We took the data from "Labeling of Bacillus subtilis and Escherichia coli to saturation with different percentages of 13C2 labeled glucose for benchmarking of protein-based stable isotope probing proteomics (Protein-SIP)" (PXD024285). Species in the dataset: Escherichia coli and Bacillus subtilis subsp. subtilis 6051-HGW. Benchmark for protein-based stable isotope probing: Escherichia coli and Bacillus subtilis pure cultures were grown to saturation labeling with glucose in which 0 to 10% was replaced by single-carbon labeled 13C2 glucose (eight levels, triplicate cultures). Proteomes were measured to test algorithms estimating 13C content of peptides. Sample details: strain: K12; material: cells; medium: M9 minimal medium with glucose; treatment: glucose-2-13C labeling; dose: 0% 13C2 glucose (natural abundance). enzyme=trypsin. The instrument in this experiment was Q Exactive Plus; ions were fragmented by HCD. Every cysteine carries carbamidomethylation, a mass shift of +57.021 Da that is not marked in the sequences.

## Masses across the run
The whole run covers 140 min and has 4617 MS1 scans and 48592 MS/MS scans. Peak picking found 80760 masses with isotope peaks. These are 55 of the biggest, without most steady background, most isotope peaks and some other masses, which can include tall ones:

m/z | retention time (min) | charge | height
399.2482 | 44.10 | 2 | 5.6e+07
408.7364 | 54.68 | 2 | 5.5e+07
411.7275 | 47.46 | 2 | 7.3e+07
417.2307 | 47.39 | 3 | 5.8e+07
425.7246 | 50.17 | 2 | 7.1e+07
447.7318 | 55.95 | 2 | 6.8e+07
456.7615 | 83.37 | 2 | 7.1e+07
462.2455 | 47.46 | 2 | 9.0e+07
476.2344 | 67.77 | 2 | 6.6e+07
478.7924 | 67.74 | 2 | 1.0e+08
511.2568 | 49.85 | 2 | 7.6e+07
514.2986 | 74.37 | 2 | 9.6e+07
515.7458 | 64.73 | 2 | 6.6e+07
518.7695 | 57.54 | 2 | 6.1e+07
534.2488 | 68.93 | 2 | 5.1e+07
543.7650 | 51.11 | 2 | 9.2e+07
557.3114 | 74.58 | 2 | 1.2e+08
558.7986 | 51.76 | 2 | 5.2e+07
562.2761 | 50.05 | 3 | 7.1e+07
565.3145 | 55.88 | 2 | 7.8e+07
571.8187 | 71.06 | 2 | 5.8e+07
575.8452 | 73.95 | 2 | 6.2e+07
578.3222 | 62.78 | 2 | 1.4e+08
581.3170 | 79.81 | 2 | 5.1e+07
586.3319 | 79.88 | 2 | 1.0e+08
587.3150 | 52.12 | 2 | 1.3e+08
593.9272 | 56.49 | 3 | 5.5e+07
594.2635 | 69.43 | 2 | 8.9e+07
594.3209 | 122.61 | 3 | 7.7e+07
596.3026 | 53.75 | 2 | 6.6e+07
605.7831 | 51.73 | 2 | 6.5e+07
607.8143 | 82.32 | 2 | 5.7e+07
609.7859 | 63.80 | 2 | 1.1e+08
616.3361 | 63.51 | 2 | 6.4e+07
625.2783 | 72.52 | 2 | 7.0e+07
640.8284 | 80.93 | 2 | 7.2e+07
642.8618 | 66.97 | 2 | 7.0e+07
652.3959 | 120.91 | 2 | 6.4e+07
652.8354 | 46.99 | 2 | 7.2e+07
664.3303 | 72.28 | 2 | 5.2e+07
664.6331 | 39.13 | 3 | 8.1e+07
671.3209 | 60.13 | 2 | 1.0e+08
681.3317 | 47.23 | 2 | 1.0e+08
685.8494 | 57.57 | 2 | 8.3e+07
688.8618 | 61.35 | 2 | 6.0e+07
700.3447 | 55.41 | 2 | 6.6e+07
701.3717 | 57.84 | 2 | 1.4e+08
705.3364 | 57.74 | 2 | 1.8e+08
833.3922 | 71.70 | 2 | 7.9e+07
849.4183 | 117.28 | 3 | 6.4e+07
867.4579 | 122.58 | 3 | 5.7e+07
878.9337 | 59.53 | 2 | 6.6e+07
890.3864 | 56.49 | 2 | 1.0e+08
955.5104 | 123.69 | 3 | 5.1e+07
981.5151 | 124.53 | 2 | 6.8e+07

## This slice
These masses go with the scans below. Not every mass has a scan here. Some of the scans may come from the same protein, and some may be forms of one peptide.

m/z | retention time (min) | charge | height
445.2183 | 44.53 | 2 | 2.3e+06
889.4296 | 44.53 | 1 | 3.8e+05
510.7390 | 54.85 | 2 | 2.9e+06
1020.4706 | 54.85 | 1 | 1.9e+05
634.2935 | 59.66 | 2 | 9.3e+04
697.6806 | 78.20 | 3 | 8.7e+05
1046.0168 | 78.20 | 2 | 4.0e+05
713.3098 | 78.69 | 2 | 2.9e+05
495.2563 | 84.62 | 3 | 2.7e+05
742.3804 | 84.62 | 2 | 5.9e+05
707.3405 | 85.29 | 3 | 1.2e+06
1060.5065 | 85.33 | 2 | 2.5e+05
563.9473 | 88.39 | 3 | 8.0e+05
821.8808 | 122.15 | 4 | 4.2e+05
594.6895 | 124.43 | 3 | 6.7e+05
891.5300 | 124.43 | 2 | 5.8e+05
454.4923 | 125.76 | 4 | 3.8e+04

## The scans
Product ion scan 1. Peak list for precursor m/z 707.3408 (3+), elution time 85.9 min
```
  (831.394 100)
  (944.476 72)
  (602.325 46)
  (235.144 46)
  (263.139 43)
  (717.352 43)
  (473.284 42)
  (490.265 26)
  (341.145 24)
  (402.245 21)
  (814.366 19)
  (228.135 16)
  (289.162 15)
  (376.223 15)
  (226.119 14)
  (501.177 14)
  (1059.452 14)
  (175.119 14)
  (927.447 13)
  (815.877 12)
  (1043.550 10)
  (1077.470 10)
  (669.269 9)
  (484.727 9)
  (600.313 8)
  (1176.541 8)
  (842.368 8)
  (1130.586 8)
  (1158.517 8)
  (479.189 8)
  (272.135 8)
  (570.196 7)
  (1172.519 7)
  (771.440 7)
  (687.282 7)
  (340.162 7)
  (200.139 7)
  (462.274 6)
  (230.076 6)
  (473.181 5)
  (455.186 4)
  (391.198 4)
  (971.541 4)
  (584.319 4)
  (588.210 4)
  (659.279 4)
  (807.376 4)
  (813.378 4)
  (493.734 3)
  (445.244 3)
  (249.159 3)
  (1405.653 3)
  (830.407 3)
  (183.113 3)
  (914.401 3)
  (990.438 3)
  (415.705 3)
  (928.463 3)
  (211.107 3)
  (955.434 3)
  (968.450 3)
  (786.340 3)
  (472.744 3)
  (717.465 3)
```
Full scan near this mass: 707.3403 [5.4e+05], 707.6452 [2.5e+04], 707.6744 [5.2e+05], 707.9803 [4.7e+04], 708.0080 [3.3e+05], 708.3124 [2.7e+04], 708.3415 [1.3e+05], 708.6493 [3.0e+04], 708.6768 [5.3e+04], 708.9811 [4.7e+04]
Rank 1: VYLNPQDCSVINDEALNR - confident, 99%
From: Putative glucose-6-phosphate 1-epimerase (yeaD, P39173)
Ion assignments: 831.394 (y7); 944.476 (y8); 602.325 (y5); 235.144 (a2); 263.139 (b2); 717.352 (y6); 473.284 (y4); 490.265 (b4); 341.145 (internal PQD); 402.245 (y3); 814.366 (y7-NH3); 228.135 (internal LN); 289.162 (y2); 376.223 (b3); 226.119 (internal PQ); 501.177 (internal PQDC); 1059.452 (b9-H2O); 175.119 (y1); 927.447 (y8-NH3); 815.877 (y14^2+); 1043.550 (y9); 1077.470 (b9); 1176.541 (b10); 1130.586 (y10); 1158.517 (b10-H2O); 272.135 (y2-NH3); 687.282 (internal PQDCSV); 340.162 (internal NPQ); 200.139 (internal LN-CO); 462.274 (a4); 230.076 (internal ND); 455.186 (internal NPQD); 391.198 (internal YLN); 584.319 (y5-H2O); 588.210 (internal PQDCS); 807.376 (y14-NH3^2+); 813.378 (b7-NH3); 1405.653 (y12); 830.407 (b7); 990.438 (b8); 472.744 (y8^2+)

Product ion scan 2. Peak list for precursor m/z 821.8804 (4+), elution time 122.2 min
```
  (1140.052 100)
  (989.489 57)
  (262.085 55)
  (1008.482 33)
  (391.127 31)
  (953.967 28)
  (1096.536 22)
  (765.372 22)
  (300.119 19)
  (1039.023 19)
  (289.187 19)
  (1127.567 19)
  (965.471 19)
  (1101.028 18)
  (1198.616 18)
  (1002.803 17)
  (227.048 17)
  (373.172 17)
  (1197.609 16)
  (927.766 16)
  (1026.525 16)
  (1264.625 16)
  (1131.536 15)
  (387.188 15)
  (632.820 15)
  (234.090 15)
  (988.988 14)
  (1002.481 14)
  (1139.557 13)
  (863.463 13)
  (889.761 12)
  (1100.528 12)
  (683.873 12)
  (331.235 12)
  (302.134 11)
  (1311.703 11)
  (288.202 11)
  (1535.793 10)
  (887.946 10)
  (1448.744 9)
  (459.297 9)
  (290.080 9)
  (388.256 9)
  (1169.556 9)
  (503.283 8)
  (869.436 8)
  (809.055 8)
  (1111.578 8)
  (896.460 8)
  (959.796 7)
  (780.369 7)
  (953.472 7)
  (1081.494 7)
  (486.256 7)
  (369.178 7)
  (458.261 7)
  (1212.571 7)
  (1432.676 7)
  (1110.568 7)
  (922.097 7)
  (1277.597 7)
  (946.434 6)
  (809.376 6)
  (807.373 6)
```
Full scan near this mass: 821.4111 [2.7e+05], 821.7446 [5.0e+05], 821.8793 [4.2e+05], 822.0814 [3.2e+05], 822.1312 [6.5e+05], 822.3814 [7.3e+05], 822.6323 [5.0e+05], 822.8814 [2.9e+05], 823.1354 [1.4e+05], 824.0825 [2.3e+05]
Rank 1: TCEIDLESHGEFETTSALHTYFNVGDIAK - confident, 99%
From: Putative glucose-6-phosphate 1-epimerase (yeaD, P39173)
Ion assignments: 262.085 (b2); 1008.482 (y27^3+); 391.127 (b3); 1127.567 (y10); 965.471 (y26^3+); 1101.028 (y20^2+ isotope); 927.766 (y25^3+); 1026.525 (y9); 1264.625 (y11); 632.820 (y11^2+); 234.090 (a2); 863.463 (y8); 1100.528 (y20^2+); 331.235 (y3); 1535.793 (y14); 1448.744 (y13); 503.283 (y5); 869.436 (y16^2+); 1111.578 (y10-NH3 isotope); 486.256 (y5-NH3); 1212.571 (y22^2+); 1110.568 (y10-NH3)
Probable co-eluting peptide: AISDVADQQSHLSFDEFLAVAAK (3+, m/z 821.41): 289.187 (y3); 387.188 (b4); 388.256 (y4); 1197.609 (y11)

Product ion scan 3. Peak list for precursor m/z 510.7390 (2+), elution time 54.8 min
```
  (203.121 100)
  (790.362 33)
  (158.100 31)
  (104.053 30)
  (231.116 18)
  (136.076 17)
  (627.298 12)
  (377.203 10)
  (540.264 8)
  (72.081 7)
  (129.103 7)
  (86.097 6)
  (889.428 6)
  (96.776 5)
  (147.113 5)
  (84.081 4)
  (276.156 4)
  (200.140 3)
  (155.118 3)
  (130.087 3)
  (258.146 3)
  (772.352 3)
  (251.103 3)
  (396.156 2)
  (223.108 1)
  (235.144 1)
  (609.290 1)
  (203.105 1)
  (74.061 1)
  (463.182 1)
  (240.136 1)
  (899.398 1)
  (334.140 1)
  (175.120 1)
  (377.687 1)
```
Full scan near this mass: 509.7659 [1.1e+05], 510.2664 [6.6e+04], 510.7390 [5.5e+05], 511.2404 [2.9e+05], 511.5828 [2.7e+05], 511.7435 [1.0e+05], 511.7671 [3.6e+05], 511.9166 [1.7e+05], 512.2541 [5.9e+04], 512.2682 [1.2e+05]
Rank 1: MVYSYTEK - confident, 99%
From: DNA-directed RNA polymerase subunit beta (rpoB, P0A8V4)
Ion assignments: 203.121 (a2); 790.362 (y6); 104.053 (imm. M); 231.116 (b2); 136.076 (imm. Y); 627.298 (y5); 377.203 (y3); 540.264 (y4); 72.081 (imm. V); 129.103 (y1-H2O); 889.428 (y7); 147.113 (y1); 84.081 (imm. K-NH3); 276.156 (y2); 130.087 (y1-NH3); 258.146 (y2-H2O); 772.352 (y6-H2O); 251.103 (internal YS); 223.108 (internal YS-CO); 609.290 (y5-H2O); 74.061 (imm. T)

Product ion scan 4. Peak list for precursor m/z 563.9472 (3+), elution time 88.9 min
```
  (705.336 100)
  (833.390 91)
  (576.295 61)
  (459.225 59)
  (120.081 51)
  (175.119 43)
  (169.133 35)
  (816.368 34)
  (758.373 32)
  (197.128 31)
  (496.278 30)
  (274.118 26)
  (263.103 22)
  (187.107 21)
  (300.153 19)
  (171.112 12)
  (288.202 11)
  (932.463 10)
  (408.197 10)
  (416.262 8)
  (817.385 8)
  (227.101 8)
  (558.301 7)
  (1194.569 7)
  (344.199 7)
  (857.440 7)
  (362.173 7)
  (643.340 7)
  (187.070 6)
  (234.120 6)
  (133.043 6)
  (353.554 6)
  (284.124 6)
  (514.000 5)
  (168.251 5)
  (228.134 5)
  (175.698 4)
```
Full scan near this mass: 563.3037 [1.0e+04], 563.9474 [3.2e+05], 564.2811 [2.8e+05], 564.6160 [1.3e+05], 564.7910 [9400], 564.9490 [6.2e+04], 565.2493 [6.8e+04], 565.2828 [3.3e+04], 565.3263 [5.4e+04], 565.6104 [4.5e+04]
Rank 1: LGEPVFDVQECQIR - confident, 99%
From: DNA-directed RNA polymerase subunit beta (rpoB, P0A8V4)
Ion assignments: 705.336 (y5); 833.390 (y6); 576.295 (y4); 459.225 (internal PVFD); 120.081 (imm. F); 175.119 (y1); 169.133 (internal PV-CO); 816.368 (y6-NH3); 758.373 (b7); 197.128 (internal PV); 496.278 (b5); 263.103 (internal FD); 300.153 (b3); 171.112 (b2); 288.202 (y2); 932.463 (y7); 408.197 (y6-H2O^2+); 416.262 (y3); 227.101 (internal EP); 1194.569 (y9); 344.199 (internal PVF); 857.440 (b8); 362.173 (internal VFD); 643.340 (b6); 187.070 (internal GE); 133.043 (imm. C(cam)); 284.124 (internal GEP); 228.134 (internal VQ)

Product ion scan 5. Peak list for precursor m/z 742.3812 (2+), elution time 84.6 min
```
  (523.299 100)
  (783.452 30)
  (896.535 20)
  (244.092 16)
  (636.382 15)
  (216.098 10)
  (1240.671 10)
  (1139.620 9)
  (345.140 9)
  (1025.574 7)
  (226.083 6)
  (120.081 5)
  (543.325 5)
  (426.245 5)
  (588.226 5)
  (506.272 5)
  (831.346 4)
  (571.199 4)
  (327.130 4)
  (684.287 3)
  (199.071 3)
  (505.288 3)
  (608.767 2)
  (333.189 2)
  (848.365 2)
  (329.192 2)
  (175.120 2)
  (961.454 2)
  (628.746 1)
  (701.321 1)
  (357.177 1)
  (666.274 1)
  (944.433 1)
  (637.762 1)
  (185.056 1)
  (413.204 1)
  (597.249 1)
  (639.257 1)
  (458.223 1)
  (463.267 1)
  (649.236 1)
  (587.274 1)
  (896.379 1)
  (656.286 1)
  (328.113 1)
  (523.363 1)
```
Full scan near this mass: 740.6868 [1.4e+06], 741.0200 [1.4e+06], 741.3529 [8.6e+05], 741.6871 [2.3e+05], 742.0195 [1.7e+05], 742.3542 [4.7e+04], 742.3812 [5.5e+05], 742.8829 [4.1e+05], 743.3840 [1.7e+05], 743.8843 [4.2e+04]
Rank 1: NETNELFIPPGPR - confident, 99%
From: Energy-dependent translational throttle protein EttA (ettA, P0A9W4)
Ion assignments: 523.299 (y5); 783.452 (y7); 896.535 (y8); 244.092 (b2); 636.382 (y6); 216.098 (a2); 1240.671 (y11); 1139.620 (y10); 345.140 (b3); 1025.574 (y9); 226.083 (b2-H2O); 120.081 (imm. F); 426.245 (y4); 588.226 (b5); 506.272 (y5-NH3); 831.346 (b7-NH3); 571.199 (b5-NH3); 327.130 (b3-H2O); 684.287 (b6-NH3); 329.192 (y3); 175.120 (y1); 961.454 (b8); 357.177 (internal NEL); 944.433 (b8-NH3); 458.223 (internal TNEL); 328.113 (b3-NH3)

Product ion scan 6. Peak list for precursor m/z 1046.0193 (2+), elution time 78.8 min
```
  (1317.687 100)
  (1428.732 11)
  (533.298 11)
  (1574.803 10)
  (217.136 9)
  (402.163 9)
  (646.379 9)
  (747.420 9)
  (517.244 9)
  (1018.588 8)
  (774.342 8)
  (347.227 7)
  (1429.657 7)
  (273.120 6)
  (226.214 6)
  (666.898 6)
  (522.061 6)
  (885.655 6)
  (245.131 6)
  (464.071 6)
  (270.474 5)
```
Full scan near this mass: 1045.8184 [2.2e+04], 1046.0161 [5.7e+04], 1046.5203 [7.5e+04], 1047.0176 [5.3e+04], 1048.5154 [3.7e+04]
Rank 1: MISGQEQPDSGTITLGETVK - fairly confident, 90%
From: Energy-dependent translational throttle protein EttA (ettA, P0A9W4)
Ion assignments: 1317.687 (y13); 1428.732 (y14-NH3); 533.298 (y5); 1574.803 (y15); 217.136 (a2); 402.163 (internal SGQE); 646.379 (y6); 747.420 (y7); 517.244 (b5); 1018.588 (y10); 774.342 (b7); 347.227 (y3); 273.120 (internal SGQ); 245.131 (b2)

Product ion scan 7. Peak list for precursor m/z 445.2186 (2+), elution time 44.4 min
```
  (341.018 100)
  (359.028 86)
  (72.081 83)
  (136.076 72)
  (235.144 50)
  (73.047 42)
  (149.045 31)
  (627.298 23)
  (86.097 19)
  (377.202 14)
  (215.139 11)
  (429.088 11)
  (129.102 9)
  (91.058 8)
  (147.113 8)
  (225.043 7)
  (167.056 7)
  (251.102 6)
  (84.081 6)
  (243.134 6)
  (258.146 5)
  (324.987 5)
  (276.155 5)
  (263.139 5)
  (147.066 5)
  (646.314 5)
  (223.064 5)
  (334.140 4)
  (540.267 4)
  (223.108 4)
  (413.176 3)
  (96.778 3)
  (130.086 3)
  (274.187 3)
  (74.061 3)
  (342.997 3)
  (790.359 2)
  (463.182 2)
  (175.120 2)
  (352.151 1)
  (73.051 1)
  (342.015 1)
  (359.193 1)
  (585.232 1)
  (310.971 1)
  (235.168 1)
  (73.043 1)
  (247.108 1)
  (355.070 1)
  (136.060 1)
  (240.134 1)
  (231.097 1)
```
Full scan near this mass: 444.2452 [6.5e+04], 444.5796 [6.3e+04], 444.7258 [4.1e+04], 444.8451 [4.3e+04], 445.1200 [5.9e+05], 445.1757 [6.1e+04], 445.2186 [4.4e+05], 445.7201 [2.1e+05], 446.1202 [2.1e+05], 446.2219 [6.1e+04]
Relative to scan 3, the neutral mass is about 131.04 Da lighter. Recurring here: that scan's y1, y2, y3, y4, y5 and y6.
Rank 1: VYSYTEK - confident, 99%
From: DNA-directed RNA polymerase subunit beta (rpoB, P0A8V4)
Ion assignments: 72.081 (imm. V); 136.076 (imm. Y); 235.144 (a2); 627.298 (y5); 377.202 (y3); 129.102 (y1-H2O); 147.113 (y1); 251.102 (internal YS); 84.081 (imm. K-NH3); 258.146 (y2-H2O); 276.155 (y2); 263.139 (b2); 334.140 (internal SYT-H2O); 540.267 (y4); 223.108 (internal YS-CO); 130.086 (y1-NH3); 74.061 (imm. T); 790.359 (y6); 352.151 (internal SYT); 359.193 (y3-H2O); 231.097 (internal TE)

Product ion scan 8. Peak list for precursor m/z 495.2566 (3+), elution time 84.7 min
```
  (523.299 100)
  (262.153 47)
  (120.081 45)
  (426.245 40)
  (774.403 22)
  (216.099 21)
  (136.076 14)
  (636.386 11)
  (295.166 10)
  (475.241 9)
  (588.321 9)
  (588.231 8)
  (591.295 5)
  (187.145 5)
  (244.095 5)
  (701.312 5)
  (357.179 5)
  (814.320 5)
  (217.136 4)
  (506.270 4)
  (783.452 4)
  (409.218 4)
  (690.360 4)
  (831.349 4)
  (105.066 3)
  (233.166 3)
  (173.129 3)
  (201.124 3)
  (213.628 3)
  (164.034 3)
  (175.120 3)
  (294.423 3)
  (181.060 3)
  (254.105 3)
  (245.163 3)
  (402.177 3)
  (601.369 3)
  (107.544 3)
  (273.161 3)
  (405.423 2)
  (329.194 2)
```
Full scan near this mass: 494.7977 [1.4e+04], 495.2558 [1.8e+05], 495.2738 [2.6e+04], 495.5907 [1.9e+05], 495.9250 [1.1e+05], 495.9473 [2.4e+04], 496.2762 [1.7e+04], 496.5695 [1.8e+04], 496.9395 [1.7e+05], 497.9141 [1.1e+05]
The same neutral mass as scan 5, at another charge and at about the same time. Shared peaks include scan 5's b2, b5, y1, y3, y4, y5, y6 and y7.
Rank 1: NETNELFIPPGPR - confident, 99%
From: Energy-dependent translational throttle protein EttA (ettA, P0A9W4)
Ion assignments: 523.299 (y5); 262.153 (y5^2+); 120.081 (imm. F); 426.245 (y4); 216.099 (a2); 636.386 (y6); 588.231 (b5); 244.095 (b2); 701.312 (b6); 357.179 (internal NEL); 506.270 (y5-NH3); 783.452 (y7); 409.218 (y4-NH3); 831.349 (b7-NH3); 213.628 (y4^2+); 175.120 (y1); 329.194 (y3)

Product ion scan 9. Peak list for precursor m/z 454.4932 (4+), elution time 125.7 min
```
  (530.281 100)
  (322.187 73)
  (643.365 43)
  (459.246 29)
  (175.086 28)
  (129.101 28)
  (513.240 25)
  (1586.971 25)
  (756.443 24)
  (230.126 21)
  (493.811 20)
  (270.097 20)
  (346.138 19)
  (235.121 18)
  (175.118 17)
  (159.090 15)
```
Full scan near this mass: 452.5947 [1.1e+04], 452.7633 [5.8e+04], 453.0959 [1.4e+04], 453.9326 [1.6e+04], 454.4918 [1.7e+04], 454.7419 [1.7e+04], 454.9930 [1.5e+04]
Rank 1: KFWPHDFTLLAHFR - fairly confident, 90%
From: Putative glucose-6-phosphate 1-epimerase (yeaD, P39173)
Ion assignments: 530.281 (y4); 322.187 (y2); 643.365 (y5); 459.246 (y3); 756.443 (y6); 230.126 (y3^2+); 175.118 (y1); 159.090 (imm. W)

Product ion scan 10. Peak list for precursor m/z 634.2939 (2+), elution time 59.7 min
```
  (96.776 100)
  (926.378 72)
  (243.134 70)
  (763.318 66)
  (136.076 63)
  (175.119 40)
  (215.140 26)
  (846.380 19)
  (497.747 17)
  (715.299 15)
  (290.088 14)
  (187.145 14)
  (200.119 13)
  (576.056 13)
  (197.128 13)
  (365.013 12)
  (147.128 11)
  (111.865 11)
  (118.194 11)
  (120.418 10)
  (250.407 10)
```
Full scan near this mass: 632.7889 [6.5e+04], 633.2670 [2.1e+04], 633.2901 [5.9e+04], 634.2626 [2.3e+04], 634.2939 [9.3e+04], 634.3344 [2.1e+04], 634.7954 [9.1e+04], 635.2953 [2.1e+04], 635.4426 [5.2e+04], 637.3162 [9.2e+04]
Rank 1: ELVYGEDDATR - fairly confident, 90%
From: Peptide antibiotic transporter SbmA (sbmA, P0AFY7)
Ion assignments: 926.378 (y8); 243.134 (b2); 763.318 (y7); 136.076 (imm. Y); 175.119 (y1); 215.140 (a2)

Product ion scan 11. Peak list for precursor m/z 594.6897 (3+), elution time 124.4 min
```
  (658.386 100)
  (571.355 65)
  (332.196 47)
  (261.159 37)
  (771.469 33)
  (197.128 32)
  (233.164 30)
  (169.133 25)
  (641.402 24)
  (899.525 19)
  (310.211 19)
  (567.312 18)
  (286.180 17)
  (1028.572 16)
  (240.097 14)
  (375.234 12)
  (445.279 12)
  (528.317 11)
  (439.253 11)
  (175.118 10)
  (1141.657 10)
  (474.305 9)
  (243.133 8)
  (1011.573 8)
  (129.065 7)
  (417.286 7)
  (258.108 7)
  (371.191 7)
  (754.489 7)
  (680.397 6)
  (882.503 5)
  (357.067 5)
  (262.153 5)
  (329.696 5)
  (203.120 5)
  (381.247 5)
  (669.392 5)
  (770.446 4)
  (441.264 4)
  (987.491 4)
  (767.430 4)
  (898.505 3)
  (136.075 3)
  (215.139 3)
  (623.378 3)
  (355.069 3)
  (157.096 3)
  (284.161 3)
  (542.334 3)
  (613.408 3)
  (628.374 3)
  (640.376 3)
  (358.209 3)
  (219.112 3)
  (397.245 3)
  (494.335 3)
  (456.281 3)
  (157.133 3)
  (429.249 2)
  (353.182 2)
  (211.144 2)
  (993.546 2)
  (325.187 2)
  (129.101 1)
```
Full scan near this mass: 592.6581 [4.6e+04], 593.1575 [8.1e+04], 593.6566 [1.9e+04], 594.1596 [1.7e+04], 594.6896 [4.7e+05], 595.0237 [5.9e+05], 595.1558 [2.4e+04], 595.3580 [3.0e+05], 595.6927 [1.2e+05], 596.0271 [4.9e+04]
Rank 1: IFALPVIEQISPVLSR - confident, 99%
From: Putative glucose-6-phosphate 1-epimerase (yeaD, P39173)
Ion assignments: 658.386 (y6); 571.355 (y5); 332.196 (b3); 261.159 (b2); 771.469 (y7); 197.128 (internal PV); 233.164 (a2); 169.133 (internal PV-CO); 641.402 (b6); 899.525 (y8); 310.211 (internal LPV); 567.312 (internal PVIEQ); 286.180 (y5^2+); 1028.572 (y9); 240.097 (internal EQ-H2O); 375.234 (y3); 445.279 (b4); 439.253 (internal PVIE); 175.118 (y1); 1141.657 (y10); 474.305 (y4); 243.133 (internal IE); 1011.573 (b9); 417.286 (a4); 258.108 (internal EQ); 371.191 (internal IEQ); 754.489 (b7); 680.397 (internal PVIEQI); 882.503 (y8-NH3); 262.153 (y2); 329.696 (y6^2+); 381.247 (internal ALPV); 669.392 (y12^2+); 441.264 (y8-H2O^2+); 215.139 (internal IE-CO); 284.161 (internal SPV); 542.334 (b5); 613.408 (a6); 640.376 (y6-H2O); 358.209 (y3-NH3); 219.112 (internal FA); 397.245 (internal ISPV); 429.249 (internal FALP); 353.182 (internal IEQ-H2O); 211.144 (internal LP)

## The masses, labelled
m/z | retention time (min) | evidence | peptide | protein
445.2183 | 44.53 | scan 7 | VYSYTEK | rpoB
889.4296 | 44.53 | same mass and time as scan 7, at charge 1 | VYSYTEK | rpoB
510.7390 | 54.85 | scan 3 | MVYSYTEK | rpoB
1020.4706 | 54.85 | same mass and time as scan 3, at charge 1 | MVYSYTEK | rpoB
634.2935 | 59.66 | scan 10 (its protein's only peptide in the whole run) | ELVYGEDDATR | sbmA (rests on one peptide)
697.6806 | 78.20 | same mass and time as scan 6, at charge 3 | MISGQEQPDSGTITLGETVK | ettA
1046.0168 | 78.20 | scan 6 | MISGQEQPDSGTITLGETVK | ettA
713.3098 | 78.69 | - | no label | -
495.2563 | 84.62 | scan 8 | NETNELFIPPGPR | ettA
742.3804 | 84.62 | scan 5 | NETNELFIPPGPR | ettA
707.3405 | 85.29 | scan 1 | VYLNPQDCSVINDEALNR | yeaD
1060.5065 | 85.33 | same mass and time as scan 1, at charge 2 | VYLNPQDCSVINDEALNR | yeaD
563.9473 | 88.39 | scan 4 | LGEPVFDVQECQIR | rpoB
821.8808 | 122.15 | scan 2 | TCEIDLESHGEFETTSALHTYFNVGDIAK | yeaD
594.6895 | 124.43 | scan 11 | IFALPVIEQISPVLSR | yeaD
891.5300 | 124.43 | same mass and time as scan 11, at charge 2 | IFALPVIEQISPVLSR | yeaD
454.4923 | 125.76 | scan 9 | KFWPHDFTLLAHFR | yeaD

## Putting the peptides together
- Scans 1, 2, 9 and 11: 4 peptides of Putative glucose-6-phosphate 1-epimerase (yeaD, P39173). These scans cover residues 5-20, 129-142, 146-174 and 210-227 of its 294 residues.
- Scans 3, 4 and 7: 3 peptides of DNA-directed RNA polymerase subunit beta (rpoB, P0A8V4). These scans cover residues 1-8 and 75-88 of its 1342 residues.
- Scans 5, 6 and 8: 2 peptides of Energy-dependent translational throttle protein EttA (ettA, P0A9W4). These scans cover residues 306-318 and 368-387 of its 555 residues.